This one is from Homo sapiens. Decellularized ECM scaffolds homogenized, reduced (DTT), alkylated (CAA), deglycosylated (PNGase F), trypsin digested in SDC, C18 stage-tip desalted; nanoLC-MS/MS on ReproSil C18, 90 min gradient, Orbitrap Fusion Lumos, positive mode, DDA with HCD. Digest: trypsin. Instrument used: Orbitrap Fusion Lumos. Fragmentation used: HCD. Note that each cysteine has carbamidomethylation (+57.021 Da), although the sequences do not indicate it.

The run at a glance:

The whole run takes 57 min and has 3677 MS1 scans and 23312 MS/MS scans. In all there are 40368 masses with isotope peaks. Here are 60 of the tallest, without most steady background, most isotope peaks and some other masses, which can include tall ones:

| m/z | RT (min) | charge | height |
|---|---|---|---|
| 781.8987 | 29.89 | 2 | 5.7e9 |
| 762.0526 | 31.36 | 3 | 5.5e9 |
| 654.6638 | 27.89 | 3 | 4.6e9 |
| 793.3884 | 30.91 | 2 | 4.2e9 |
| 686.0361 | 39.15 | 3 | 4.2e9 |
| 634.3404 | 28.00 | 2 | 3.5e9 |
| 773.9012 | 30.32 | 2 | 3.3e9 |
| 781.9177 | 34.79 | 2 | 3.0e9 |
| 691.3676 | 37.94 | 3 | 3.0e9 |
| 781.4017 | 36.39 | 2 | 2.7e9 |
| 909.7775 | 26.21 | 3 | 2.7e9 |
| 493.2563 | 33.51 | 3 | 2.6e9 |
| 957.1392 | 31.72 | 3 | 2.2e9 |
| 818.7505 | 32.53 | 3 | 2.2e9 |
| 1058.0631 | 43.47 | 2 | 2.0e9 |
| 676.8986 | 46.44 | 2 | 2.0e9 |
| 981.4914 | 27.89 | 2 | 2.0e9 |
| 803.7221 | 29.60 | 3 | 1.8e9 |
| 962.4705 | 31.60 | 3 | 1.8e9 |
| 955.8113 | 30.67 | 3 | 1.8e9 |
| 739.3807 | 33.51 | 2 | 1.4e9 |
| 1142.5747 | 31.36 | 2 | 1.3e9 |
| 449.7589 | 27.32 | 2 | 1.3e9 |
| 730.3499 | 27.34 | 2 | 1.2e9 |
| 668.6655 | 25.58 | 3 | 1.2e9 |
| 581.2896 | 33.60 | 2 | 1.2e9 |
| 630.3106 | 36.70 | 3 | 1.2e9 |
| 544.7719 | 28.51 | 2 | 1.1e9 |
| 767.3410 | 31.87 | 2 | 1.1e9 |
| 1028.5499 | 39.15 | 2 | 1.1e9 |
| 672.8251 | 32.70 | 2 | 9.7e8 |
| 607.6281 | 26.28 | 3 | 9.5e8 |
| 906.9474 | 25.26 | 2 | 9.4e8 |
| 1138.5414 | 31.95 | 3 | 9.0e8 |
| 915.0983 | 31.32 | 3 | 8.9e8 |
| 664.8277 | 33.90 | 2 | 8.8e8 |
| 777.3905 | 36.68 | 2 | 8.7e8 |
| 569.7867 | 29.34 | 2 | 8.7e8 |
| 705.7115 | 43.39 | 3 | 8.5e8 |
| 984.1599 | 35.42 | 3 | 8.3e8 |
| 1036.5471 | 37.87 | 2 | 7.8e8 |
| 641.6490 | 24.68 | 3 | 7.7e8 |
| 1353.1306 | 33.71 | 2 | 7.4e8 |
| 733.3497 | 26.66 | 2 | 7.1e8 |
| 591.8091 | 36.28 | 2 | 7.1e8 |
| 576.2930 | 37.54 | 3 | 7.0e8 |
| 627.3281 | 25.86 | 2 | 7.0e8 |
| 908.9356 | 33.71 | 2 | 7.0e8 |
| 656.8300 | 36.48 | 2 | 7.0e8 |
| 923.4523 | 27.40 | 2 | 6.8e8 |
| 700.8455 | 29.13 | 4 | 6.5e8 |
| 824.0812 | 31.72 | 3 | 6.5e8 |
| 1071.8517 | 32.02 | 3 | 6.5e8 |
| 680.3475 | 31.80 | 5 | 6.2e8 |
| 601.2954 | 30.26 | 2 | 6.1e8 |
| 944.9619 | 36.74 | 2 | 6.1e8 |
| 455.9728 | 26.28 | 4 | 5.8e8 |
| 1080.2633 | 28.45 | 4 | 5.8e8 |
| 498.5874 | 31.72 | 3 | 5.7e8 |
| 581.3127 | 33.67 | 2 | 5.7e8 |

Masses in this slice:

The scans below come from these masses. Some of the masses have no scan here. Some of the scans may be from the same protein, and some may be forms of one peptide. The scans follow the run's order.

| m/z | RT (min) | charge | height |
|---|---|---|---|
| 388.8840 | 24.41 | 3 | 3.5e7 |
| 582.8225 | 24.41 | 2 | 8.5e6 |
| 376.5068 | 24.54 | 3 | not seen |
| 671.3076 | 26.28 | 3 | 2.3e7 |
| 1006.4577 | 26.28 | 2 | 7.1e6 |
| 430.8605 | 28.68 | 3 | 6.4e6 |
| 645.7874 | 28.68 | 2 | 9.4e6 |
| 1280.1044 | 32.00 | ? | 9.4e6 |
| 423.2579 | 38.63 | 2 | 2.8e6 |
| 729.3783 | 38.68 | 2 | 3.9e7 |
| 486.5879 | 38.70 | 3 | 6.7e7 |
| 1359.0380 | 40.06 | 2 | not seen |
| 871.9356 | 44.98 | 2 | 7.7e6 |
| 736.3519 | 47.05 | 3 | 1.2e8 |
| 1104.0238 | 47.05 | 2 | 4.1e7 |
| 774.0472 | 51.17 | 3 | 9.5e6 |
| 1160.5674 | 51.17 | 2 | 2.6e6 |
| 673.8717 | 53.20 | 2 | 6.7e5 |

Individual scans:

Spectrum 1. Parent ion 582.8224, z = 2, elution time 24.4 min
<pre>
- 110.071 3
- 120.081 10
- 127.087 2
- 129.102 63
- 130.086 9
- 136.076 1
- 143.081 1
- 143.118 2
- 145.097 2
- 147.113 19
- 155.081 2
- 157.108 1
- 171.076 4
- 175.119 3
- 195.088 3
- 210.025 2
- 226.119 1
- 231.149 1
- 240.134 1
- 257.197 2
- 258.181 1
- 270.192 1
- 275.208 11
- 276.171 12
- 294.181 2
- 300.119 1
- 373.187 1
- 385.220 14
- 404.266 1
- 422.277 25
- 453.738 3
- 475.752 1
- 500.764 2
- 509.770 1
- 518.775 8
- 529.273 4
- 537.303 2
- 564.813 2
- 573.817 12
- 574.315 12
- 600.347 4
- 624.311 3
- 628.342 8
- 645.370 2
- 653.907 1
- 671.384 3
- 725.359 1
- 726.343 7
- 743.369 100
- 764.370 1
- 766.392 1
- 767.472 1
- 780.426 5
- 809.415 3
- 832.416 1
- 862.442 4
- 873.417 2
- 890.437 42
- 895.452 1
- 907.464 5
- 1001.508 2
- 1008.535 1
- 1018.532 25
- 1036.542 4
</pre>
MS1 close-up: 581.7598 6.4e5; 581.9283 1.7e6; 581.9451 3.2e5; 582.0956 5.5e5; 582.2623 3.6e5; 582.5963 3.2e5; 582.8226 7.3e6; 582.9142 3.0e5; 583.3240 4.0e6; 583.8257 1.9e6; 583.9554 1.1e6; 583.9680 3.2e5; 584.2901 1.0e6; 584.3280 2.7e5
What it could be:
1) RLDGSVDFKK: very strong
From: Fibrinogen gamma chain (FGG, P02679)
Assigned peaks:
m/z 120.081: immonium F
m/z 129.102: y1-H2O
m/z 130.086: y1-NH3
m/z 147.113: y1
m/z 257.197: y2-H2O
m/z 258.181: y2-NH3
m/z 270.192: b2
m/z 275.208: y2
m/z 276.171: internal FK
m/z 385.220: b3
m/z 404.266: y3-H2O
m/z 422.277: y3
m/z 500.764: b9-H2O(2+)
m/z 509.770: b9(2+)
m/z 529.273: b5
m/z 537.303: y4
m/z 573.817: parent-H2O(2+)
m/z 574.315: parent-NH3(2+)
m/z 600.347: a6
m/z 628.342: b6
m/z 725.359: b7-H2O
m/z 726.343: b7-NH3
m/z 743.369: b7
m/z 780.426: y7
m/z 862.442: a8
m/z 873.417: b8-NH3
m/z 890.437: b8
m/z 895.452: y8
m/z 1001.508: b9-NH3
m/z 1008.535: y9
m/z 1018.532: b9

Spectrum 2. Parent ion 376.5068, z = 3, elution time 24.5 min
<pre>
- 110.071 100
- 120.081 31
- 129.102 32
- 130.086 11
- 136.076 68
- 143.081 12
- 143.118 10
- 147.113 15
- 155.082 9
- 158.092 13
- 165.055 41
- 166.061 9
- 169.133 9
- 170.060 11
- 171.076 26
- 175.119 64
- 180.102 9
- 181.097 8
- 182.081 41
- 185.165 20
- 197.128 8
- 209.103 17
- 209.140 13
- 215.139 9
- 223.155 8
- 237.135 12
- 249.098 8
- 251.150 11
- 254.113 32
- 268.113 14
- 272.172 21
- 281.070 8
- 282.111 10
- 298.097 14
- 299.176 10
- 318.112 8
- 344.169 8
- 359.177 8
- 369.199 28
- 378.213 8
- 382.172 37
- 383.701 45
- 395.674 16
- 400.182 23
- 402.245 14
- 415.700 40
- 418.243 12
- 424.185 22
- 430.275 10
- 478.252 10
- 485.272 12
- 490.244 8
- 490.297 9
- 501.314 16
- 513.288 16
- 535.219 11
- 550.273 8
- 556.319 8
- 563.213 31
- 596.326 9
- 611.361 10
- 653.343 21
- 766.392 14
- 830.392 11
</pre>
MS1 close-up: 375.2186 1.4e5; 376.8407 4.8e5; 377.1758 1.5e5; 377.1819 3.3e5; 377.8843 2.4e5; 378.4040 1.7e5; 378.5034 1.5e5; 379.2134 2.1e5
What it could be:
1) CHAGHLNGVY: strong
From: Fibrinogen gamma chain (FGG, P02679)
Assigned peaks:
m/z 110.071: immonium H
m/z 136.076: immonium Y
m/z 182.081: y1
m/z 282.111: b5(2+)
m/z 298.097: b2
m/z 395.674: b7(2+)
m/z 424.185: b8(2+)
m/z 535.219: a5
m/z 563.213: b5

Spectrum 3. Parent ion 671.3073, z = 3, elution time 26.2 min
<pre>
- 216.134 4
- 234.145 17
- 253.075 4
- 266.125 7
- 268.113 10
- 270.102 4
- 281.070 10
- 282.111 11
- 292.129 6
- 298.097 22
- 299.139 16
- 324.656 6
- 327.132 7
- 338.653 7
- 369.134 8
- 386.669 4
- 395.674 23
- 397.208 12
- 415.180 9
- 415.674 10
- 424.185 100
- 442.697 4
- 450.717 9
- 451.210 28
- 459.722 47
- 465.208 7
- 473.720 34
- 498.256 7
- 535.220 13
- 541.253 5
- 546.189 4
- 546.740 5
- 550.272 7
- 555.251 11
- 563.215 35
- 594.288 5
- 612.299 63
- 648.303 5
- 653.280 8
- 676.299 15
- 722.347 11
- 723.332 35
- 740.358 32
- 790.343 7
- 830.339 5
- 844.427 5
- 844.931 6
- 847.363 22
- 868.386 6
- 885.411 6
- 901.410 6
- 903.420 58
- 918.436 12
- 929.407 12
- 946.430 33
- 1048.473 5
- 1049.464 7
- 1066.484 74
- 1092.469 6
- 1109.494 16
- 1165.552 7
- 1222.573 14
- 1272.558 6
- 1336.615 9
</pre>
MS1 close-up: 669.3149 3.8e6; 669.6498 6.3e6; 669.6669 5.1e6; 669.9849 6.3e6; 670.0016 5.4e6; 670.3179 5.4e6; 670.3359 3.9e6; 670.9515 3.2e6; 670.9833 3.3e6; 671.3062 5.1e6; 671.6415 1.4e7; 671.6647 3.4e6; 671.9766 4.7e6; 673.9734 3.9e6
Compared with scan 2, this peptide measures about 884.40 Da heavier. Shared peaks include scan 2's b2, b5, b5(2+), b7(2+) and b8(2+). Moved by the same mass: that scan's y1 to 1066.484 (y9 here).
What it could be:
1) CHAGHLNGVYYQGGTYSK: very strong
From: Fibrinogen gamma chain (FGG, P02679)
Assigned peaks:
m/z 216.134: y2-H2O
m/z 234.145: y2
m/z 266.125: internal HAG
m/z 270.102: a2
m/z 282.111: b5(2+)
m/z 292.129: internal YQ
m/z 298.097: b2
m/z 299.139: internal YY-CO
m/z 327.132: internal YY
m/z 338.653: b6(2+)
m/z 369.134: b3
m/z 386.669: b7-H2O(2+)
m/z 395.674: b7(2+)
m/z 397.208: y3
m/z 415.180: b8-H2O(2+)
m/z 415.674: b8-NH3(2+)
m/z 424.185: b8(2+)
m/z 465.208: b9-NH3(2+)
m/z 473.720: b9(2+)
m/z 498.256: y4
m/z 535.220: a5
m/z 546.740: b10-NH3(2+)
m/z 555.251: b10(2+)
m/z 563.215: b5
m/z 594.288: y6-H2O
m/z 612.299: y6
m/z 648.303: a6
m/z 676.299: b6
m/z 722.347: y7-H2O
m/z 723.332: y7-NH3
m/z 740.358: y7
m/z 790.343: b7
m/z 830.339: b8-NH3
m/z 847.363: b8
m/z 885.411: y8-H2O
m/z 903.420: y8
m/z 918.436: a9
m/z 929.407: b9-NH3
m/z 946.430: b9
m/z 1048.473: y9-H2O
m/z 1049.464: y9-NH3
m/z 1066.484: y9
m/z 1092.469: b10-NH3
m/z 1109.494: b10
m/z 1165.552: y10
m/z 1222.573: y11
m/z 1272.558: b11
m/z 1336.615: y12

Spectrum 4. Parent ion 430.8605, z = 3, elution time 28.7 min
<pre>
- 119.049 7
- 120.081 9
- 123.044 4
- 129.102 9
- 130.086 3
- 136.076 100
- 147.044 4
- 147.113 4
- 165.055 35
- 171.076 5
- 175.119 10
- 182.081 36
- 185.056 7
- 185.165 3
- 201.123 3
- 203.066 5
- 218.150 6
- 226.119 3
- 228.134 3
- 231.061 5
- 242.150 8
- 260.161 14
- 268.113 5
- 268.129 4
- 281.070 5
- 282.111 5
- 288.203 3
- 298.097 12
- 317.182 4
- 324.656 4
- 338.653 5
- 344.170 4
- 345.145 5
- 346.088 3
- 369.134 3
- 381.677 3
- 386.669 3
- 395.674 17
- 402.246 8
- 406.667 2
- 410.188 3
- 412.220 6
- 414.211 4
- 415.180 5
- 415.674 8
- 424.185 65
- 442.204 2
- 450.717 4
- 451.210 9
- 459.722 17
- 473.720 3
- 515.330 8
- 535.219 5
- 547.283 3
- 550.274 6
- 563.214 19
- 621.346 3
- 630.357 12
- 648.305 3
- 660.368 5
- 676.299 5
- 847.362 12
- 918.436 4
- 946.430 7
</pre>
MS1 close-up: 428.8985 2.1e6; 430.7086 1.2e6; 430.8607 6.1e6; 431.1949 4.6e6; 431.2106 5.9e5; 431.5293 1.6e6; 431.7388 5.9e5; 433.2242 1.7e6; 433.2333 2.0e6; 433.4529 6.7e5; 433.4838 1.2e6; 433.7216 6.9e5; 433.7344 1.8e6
Relative to scan 2, this peptide measures about 163.06 Da heavier. Shared peaks include that scan's b2, b5, b5(2+), b7(2+), b8(2+) and y1.
What it could be:
1) CHAGHLNGVYY: very strong
From: Fibrinogen gamma chain (FGG, P02679)
Assigned peaks:
m/z 136.076: immonium Y
m/z 182.081: y1
m/z 228.134: internal LN
m/z 282.111: b5(2+)
m/z 298.097: b2
m/z 338.653: b6(2+)
m/z 345.145: y2
m/z 369.134: b3
m/z 386.669: b7-H2O(2+)
m/z 395.674: b7(2+)
m/z 415.180: b8-H2O(2+)
m/z 415.674: b8-NH3(2+)
m/z 424.185: b8(2+)
m/z 473.720: b9(2+)
m/z 535.219: a5
m/z 563.214: b5
m/z 648.305: a6
m/z 676.299: b6
m/z 847.362: b8
m/z 918.436: a9
m/z 946.430: b9

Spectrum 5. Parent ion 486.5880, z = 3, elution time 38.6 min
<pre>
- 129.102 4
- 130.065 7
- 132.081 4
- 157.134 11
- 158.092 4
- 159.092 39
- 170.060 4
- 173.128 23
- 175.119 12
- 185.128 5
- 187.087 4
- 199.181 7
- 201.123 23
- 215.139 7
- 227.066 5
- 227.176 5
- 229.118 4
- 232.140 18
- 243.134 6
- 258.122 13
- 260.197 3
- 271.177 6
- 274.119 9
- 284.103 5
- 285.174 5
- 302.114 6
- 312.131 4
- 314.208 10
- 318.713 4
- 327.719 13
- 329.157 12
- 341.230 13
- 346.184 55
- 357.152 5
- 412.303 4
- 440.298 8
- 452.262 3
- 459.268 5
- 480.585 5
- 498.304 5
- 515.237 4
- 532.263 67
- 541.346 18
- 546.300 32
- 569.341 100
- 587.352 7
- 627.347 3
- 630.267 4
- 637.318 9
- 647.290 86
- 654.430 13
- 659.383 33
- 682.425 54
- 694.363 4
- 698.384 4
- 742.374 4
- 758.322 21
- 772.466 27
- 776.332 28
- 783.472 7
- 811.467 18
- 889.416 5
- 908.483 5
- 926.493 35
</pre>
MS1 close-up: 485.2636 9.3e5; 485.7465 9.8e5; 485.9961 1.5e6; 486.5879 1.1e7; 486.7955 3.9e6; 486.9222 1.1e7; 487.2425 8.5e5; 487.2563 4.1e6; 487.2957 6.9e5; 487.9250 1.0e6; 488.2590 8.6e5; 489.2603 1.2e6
What it could be:
1) ALRVELEDWNGR: very strong
From: Fibrinogen gamma chain (FGG, P02679)
Assigned peaks:
m/z 157.134: a2
m/z 158.092: y1-NH3
m/z 159.092: immonium W
m/z 175.119: y1
m/z 185.128: b2
m/z 201.123: internal VE-CO
m/z 215.139: internal EL-CO
m/z 229.118: internal VE
m/z 232.140: y2
m/z 243.134: internal EL
m/z 258.122: y4-NH3(2+)
m/z 274.119: internal DW-CO
m/z 285.174: b5(2+)
m/z 302.114: internal DW
m/z 329.157: y3-NH3
m/z 341.230: b3
m/z 346.184: y3
m/z 412.303: a4
m/z 440.298: b4
m/z 480.585: parent-H2O(3+)
m/z 498.304: internal LRVE
m/z 515.237: y4-NH3
m/z 532.263: y4
m/z 541.346: a5
m/z 569.341: b5
m/z 630.267: y5-NH3
m/z 637.318: y10(2+)
m/z 647.290: y5
m/z 654.430: a6
m/z 682.425: b6
m/z 758.322: y6-H2O
m/z 776.332: y6
m/z 783.472: a7
m/z 811.467: b7
m/z 889.416: y7
m/z 908.483: b8-H2O
m/z 926.493: b8

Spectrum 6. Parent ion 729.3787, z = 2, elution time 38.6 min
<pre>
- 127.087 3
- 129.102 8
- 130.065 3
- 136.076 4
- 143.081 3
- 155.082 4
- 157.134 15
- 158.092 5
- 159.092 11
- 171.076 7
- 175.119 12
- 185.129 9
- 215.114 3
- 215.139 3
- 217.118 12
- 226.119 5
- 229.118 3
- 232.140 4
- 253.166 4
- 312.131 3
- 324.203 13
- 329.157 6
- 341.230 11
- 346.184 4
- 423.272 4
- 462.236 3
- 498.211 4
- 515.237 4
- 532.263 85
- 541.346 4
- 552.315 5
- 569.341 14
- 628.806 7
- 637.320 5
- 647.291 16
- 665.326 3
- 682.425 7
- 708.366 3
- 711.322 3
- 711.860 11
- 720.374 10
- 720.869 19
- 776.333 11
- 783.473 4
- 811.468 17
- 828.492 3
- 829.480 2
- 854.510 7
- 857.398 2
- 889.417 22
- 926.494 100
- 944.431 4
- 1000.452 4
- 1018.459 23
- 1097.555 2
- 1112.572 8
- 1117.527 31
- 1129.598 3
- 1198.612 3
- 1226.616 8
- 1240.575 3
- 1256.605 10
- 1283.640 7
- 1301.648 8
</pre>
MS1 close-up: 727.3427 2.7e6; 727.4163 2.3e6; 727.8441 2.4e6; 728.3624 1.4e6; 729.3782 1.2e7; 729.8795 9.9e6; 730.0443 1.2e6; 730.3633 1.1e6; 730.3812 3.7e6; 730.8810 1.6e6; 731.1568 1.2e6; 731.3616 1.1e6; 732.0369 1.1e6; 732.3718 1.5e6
The same neutral mass as scan 5, at another charge and at about the same time. Shared peaks include that scan's y1, y2, y3, y4, y5, y6, y7 and y10(2+).
What it could be:
1) ALRVELEDWNGR: very strong
From: Fibrinogen gamma chain (FGG, P02679)
Assigned peaks:
m/z 157.134: a2
m/z 158.092: y1-NH3
m/z 159.092: immonium W
m/z 175.119: y1
m/z 185.129: b2
m/z 215.114: y2-NH3
m/z 229.118: internal VE
m/z 232.140: y2
m/z 324.203: b3-NH3
m/z 329.157: y3-NH3
m/z 341.230: b3
m/z 346.184: y3
m/z 423.272: b4-NH3
m/z 515.237: y4-NH3
m/z 532.263: y4
m/z 541.346: a5
m/z 552.315: b5-NH3
m/z 569.341: b5
m/z 628.806: y10-NH3(2+)
m/z 637.320: y10(2+)
m/z 647.291: y5
m/z 682.425: b6
m/z 720.374: parent-H2O(2+)
m/z 720.869: parent-NH3(2+)
m/z 776.333: y6
m/z 783.473: a7
m/z 811.468: b7
m/z 889.417: y7
m/z 926.494: b8
m/z 1000.452: y8-H2O
m/z 1018.459: y8
m/z 1112.572: b9
m/z 1117.527: y9
m/z 1226.616: b10
m/z 1256.605: y10-NH3
m/z 1283.640: b11

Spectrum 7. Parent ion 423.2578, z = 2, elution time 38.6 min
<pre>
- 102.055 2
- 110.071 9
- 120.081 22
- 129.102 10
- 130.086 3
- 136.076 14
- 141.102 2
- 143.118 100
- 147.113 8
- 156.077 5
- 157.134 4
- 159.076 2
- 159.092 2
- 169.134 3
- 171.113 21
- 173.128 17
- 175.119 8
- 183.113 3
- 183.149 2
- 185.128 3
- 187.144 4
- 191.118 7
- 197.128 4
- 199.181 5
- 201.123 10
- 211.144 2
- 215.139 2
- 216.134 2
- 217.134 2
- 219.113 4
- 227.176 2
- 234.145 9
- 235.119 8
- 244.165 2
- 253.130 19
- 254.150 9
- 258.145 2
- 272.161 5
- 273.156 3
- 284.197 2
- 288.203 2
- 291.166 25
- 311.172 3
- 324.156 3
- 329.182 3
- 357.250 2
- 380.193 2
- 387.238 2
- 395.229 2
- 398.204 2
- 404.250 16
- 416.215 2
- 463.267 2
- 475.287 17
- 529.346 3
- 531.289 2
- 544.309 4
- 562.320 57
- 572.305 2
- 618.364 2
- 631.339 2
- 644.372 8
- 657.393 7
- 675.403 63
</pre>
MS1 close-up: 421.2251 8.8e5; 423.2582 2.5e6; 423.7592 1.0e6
What it could be:
1) GILSALGSK: very strong
From: Glutathione reductase, mitochondrial (GSR, P00390)
Assigned peaks:
m/z 129.102: y1-H2O
m/z 130.086: y1-NH3
m/z 143.118: a2
m/z 147.113: y1
m/z 157.134: internal AL-CO
m/z 159.076: internal SA
m/z 171.113: b2
m/z 173.128: internal LS-CO
m/z 183.113: internal LS-H2O
m/z 185.128: internal AL
m/z 199.181: internal IL-CO
m/z 201.123: internal LS
m/z 216.134: y2-H2O
m/z 227.176: internal IL
m/z 234.145: y2
m/z 254.150: internal LSA-H2O
m/z 258.145: internal LGS
m/z 272.161: internal LSA
m/z 273.156: y3-H2O
m/z 284.197: b3
m/z 291.166: y3
m/z 329.182: internal SALG
m/z 404.250: y4
m/z 475.287: y5
m/z 544.309: y6-H2O
m/z 562.320: y6
m/z 657.393: y7-H2O
m/z 675.403: y7

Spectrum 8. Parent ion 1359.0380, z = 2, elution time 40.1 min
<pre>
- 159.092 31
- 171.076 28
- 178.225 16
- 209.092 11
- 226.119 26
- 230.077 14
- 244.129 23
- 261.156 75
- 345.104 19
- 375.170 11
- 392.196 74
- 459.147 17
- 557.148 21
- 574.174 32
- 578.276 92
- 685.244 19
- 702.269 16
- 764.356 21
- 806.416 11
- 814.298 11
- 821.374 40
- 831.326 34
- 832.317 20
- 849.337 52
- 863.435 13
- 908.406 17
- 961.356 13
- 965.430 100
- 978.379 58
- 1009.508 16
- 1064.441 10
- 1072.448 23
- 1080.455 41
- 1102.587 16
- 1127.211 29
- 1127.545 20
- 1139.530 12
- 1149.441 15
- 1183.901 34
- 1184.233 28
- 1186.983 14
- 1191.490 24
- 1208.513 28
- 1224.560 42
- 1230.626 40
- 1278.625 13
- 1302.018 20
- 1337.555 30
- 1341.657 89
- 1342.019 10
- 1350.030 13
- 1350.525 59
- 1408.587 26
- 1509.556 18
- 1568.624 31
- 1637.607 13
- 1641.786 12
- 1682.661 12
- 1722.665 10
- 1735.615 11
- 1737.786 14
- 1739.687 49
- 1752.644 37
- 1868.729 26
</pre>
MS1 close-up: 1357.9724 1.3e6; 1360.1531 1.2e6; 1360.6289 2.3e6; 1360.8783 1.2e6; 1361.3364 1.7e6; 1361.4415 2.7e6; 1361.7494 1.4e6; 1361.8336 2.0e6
What it could be:
1) DNDNDKFEGNCAEQDGSGWWMNK: very strong
From: Fibrinogen gamma chain (FGG, P02679)
Assigned peaks:
m/z 159.092: immonium W
m/z 230.077: b2
m/z 244.129: y2-NH3
m/z 261.156: y2
m/z 345.104: b3
m/z 375.170: y3-NH3
m/z 392.196: y3
m/z 459.147: b4
m/z 557.148: b5-NH3
m/z 574.174: b5
m/z 578.276: y4
m/z 685.244: b6-NH3
m/z 702.269: b6
m/z 764.356: y5
m/z 821.374: y6
m/z 831.326: b7-H2O
m/z 832.317: b7-NH3
m/z 849.337: b7
m/z 908.406: y7
m/z 961.356: b8-NH3
m/z 965.430: y8
m/z 978.379: b8
m/z 1072.448: y18(2+)
m/z 1080.455: y9
m/z 1149.441: b10
m/z 1186.983: y20(2+)
m/z 1191.490: y10-NH3
m/z 1208.513: y10
m/z 1337.555: y11
m/z 1350.030: parent-H2O(2+)
m/z 1350.525: parent-NH3(2+)
m/z 1408.587: y12
m/z 1509.556: b13
m/z 1568.624: y13
m/z 1637.607: b14
m/z 1682.661: y14
m/z 1722.665: y15-NH3
m/z 1735.615: b15-NH3
m/z 1739.687: y15
m/z 1752.644: b15
m/z 1868.729: y16

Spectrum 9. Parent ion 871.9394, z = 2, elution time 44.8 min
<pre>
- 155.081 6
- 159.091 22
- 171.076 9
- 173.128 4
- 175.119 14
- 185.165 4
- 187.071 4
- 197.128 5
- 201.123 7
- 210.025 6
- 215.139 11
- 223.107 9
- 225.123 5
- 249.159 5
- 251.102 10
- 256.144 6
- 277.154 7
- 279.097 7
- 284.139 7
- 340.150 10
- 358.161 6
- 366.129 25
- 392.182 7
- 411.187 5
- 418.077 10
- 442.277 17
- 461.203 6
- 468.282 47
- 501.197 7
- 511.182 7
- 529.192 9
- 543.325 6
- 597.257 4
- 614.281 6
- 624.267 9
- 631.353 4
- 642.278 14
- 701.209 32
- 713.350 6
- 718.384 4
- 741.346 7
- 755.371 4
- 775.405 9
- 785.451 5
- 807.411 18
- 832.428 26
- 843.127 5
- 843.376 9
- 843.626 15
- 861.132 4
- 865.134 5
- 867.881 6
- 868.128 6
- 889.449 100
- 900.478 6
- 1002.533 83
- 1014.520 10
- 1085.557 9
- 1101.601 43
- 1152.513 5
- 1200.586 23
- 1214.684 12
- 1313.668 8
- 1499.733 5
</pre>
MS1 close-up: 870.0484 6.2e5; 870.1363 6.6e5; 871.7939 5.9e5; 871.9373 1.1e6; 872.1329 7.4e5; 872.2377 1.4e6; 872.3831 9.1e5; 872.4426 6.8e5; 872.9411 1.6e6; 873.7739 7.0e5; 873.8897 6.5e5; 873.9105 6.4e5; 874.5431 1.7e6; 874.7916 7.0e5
What it could be:
1) SYDYLVIGGGSGGLASAR: very strong
From: Glutathione reductase, mitochondrial (GSR, P00390)
Assigned peaks:
m/z 175.119: y1
m/z 223.107: a2
m/z 249.159: internal YL-CO
m/z 251.102: b2
m/z 277.154: internal YL
m/z 279.097: internal YD
m/z 366.129: b3
m/z 392.182: internal DYL
m/z 501.197: a4
m/z 511.182: b4-H2O
m/z 529.192: b4
m/z 614.281: a5
m/z 624.267: b5-H2O
m/z 631.353: y7
m/z 642.278: b5
m/z 713.350: a6
m/z 718.384: y8
m/z 741.346: b6
m/z 775.405: y9
m/z 832.428: y10
m/z 889.449: y11
m/z 1002.533: y12
m/z 1101.601: y13
m/z 1214.684: y14

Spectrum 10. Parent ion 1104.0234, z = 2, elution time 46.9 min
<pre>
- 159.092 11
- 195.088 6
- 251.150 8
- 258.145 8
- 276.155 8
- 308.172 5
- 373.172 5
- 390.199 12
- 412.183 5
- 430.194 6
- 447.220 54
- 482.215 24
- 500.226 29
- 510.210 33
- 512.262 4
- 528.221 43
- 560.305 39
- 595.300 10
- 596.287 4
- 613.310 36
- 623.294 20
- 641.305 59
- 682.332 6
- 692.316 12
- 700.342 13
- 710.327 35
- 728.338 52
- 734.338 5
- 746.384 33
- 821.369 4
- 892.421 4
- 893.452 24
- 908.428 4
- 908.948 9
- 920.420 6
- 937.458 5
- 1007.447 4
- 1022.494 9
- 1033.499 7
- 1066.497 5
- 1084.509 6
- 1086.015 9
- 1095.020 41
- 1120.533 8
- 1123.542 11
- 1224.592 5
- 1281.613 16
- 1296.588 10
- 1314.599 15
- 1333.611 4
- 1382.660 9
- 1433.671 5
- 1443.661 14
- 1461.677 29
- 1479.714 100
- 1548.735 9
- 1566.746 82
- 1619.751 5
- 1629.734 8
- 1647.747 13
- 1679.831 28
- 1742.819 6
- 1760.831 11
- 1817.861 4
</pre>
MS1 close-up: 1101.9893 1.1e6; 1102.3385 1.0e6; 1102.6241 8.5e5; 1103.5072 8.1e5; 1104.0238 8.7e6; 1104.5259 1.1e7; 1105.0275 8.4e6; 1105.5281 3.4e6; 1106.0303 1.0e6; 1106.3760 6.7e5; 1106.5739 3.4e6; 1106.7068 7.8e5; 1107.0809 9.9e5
What it could be:
1) EGFGHLSPTGTTEFWLGNEK: very strong
From: Fibrinogen gamma chain (FGG, P02679)
Assigned peaks:
m/z 159.092: immonium W
m/z 195.088: internal GH
m/z 251.150: internal HL
m/z 258.145: y2-H2O
m/z 276.155: y2
m/z 308.172: internal GHL
m/z 373.172: y3-NH3
m/z 390.199: y3
m/z 430.194: y4-NH3
m/z 447.220: y4
m/z 500.226: a5
m/z 510.210: b5-H2O
m/z 528.221: b5
m/z 560.305: y5
m/z 613.310: a6
m/z 623.294: b6-H2O
m/z 641.305: b6
m/z 700.342: a7
m/z 710.327: b7-H2O
m/z 728.338: b7
m/z 746.384: y6
m/z 893.452: y7
m/z 908.428: b9-H2O
m/z 908.948: y16(2+)
m/z 937.458: y17(2+)
m/z 1022.494: y8
m/z 1066.497: b11-H2O
m/z 1084.509: b11
m/z 1095.020: parent-H2O(2+)
m/z 1123.542: y9
m/z 1224.592: y10
m/z 1281.613: y11
m/z 1296.588: b13-H2O
m/z 1314.599: b13
m/z 1382.660: y12
m/z 1433.671: a14
m/z 1443.661: b14-H2O
m/z 1461.677: b14
m/z 1479.714: y13
m/z 1548.735: y14-H2O
m/z 1566.746: y14
m/z 1619.751: a15
m/z 1629.734: b15-H2O
m/z 1647.747: b15
m/z 1679.831: y15
m/z 1742.819: b16-H2O
m/z 1760.831: b16
m/z 1817.861: b17

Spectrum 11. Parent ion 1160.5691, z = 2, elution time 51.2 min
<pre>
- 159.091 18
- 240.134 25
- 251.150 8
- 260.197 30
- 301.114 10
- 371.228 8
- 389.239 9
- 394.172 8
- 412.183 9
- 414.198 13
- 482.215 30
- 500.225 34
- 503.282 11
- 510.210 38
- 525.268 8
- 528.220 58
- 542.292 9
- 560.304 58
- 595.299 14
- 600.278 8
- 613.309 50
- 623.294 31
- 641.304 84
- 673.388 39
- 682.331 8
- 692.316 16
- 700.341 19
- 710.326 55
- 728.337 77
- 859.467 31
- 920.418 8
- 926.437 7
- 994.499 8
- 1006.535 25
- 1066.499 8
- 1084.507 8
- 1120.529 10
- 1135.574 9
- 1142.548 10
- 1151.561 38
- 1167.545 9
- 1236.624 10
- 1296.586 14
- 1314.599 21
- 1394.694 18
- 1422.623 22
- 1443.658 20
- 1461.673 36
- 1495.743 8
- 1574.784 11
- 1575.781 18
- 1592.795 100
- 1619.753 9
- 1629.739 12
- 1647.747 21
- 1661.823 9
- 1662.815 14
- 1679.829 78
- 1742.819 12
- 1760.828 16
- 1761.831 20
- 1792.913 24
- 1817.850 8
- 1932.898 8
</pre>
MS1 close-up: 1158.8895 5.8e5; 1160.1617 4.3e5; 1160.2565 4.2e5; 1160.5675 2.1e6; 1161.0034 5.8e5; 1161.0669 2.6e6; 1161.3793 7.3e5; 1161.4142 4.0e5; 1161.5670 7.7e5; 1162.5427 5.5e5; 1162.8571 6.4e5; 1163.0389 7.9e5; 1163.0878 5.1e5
Compared with scan 10, this peptide measures about 113.09 Da heavier. Recurring here: that scan's b6, b7, b11, b13, b14, b15, b16 and b17. Shifted by that mass: scan 10's y2 to 389.239 (y3 here), y3 to 503.282 (y4 here), y4 to 560.304 (y5 here), y5 to 673.388 (y6 here), y6 to 859.467 (y7 here).
What it could be:
1) EGFGHLSPTGTTEFWLGNEKI: very strong
From: Fibrinogen gamma chain (FGG, P02679)
Assigned peaks:
m/z 159.091: immonium W
m/z 251.150: internal HL
m/z 260.197: y2
m/z 301.114: internal GNE
m/z 371.228: y3-H2O
m/z 389.239: y3
m/z 414.198: internal LGNE
m/z 500.225: a5
m/z 503.282: y4
m/z 510.210: b5-H2O
m/z 528.220: b5
m/z 542.292: y5-H2O
m/z 560.304: y5
m/z 613.309: a6
m/z 623.294: b6-H2O
m/z 641.304: b6
m/z 673.388: y6
m/z 700.341: a7
m/z 710.326: b7-H2O
m/z 728.337: b7
m/z 859.467: y7
m/z 926.437: b9
m/z 1006.535: y8
m/z 1066.499: b11-H2O
m/z 1084.507: b11
m/z 1135.574: y9
m/z 1151.561: parent-H2O(2+)
m/z 1167.545: b12-H2O
m/z 1236.624: y10
m/z 1296.586: b13-H2O
m/z 1314.599: b13
m/z 1394.694: y12
m/z 1443.658: b14-H2O
m/z 1461.673: b14
m/z 1495.743: y13
m/z 1574.784: y14-H2O
m/z 1575.781: y14-NH3
m/z 1592.795: y14
m/z 1619.753: a15
m/z 1629.739: b15-H2O
m/z 1647.747: b15
m/z 1661.823: y15-H2O
m/z 1662.815: y15-NH3
m/z 1679.829: y15
m/z 1742.819: b16-H2O
m/z 1760.828: b16
m/z 1761.831: b16 isotope
m/z 1792.913: y16
m/z 1817.850: b17

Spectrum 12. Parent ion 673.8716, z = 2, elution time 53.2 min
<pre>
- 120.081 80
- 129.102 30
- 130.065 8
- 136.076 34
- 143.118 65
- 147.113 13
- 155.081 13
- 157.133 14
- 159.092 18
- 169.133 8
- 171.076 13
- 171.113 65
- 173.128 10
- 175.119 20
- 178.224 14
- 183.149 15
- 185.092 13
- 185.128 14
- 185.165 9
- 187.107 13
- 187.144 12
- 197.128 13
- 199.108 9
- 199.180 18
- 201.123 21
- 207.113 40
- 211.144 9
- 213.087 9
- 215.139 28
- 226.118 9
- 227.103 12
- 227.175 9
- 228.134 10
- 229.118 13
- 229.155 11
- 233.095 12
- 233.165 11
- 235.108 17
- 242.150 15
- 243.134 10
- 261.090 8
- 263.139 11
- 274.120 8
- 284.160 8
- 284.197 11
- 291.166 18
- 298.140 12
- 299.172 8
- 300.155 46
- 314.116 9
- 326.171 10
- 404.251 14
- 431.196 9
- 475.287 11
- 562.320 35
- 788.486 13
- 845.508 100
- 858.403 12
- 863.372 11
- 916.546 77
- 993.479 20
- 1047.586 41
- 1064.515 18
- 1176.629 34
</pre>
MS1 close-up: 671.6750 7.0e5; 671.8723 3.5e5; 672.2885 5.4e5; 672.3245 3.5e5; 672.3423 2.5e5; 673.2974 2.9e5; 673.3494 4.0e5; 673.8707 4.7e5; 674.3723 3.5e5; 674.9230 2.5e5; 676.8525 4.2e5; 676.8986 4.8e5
Relative to scan 7, this peptide measures about 501.23 Da heavier. Recurring here: that scan's y1, y3, y4, y5 and y6. Shifted by that mass: scan 7's y7 to 1176.629 (y12 here).
What it could be:
1) AVEMAGILSALGSK: very strong
From: Glutathione reductase, mitochondrial (GSR, P00390)
Assigned peaks:
m/z 129.102: y1-H2O
m/z 143.118: a2
m/z 147.113: y1
m/z 157.133: internal AL-CO
m/z 171.113: b2
m/z 173.128: internal LS-CO
m/z 185.128: internal AL
m/z 199.180: internal IL-CO
m/z 201.123: internal LS
m/z 227.175: internal IL
m/z 229.118: internal VE
m/z 233.095: internal EM-CO
m/z 242.150: internal AGI
m/z 261.090: internal EM
m/z 284.197: internal GIL
m/z 291.166: y3
m/z 300.155: b3
m/z 404.251: y4
m/z 431.196: b4
m/z 475.287: y5
m/z 562.320: y6
m/z 788.486: y8
m/z 845.508: y9
m/z 916.546: y10
m/z 1047.586: y11
m/z 1176.629: y12

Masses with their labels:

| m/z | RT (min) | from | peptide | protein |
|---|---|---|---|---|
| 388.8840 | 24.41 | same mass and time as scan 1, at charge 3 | RLDGSVDFKK | FGG |
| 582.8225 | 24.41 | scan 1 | RLDGSVDFKK | FGG |
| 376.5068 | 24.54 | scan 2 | CHAGHLNGVY | FGG |
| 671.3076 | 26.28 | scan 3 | CHAGHLNGVYYQGGTYSK | FGG |
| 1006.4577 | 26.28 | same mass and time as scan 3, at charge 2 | CHAGHLNGVYYQGGTYSK | FGG |
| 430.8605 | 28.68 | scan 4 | CHAGHLNGVYY | FGG |
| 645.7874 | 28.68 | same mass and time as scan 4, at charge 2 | CHAGHLNGVYY | FGG |
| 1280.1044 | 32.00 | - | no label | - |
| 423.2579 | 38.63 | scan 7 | GILSALGSK | GSR |
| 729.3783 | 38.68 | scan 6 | ALRVELEDWNGR | FGG |
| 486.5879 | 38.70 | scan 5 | ALRVELEDWNGR | FGG |
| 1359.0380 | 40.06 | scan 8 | DNDNDKFEGNCAEQDGSGWWMNK | FGG |
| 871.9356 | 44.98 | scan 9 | SYDYLVIGGGSGGLASAR | GSR |
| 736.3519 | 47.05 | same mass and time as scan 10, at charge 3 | EGFGHLSPTGTTEFWLGNEK | FGG |
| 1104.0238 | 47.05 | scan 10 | EGFGHLSPTGTTEFWLGNEK | FGG |
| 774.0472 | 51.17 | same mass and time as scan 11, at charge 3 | EGFGHLSPTGTTEFWLGNEKI | FGG |
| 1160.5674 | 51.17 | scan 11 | EGFGHLSPTGTTEFWLGNEKI | FGG |
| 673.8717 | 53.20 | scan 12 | AVEMAGILSALGSK | GSR |

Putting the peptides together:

- Scans 1, 2, 3, 4, 5, 6, 8, 10 and 11: 8 peptides of Fibrinogen gamma chain (FGG, P02679). These scans cover residues 223-232, 239-259, 271-282 and 342-382 of its 453 residues.
- Scans 7, 9 and 12: 3 peptides of Glutathione reductase, mitochondrial (GSR, P00390). These scans cover residues 64-81 and 243-256 of its 522 residues.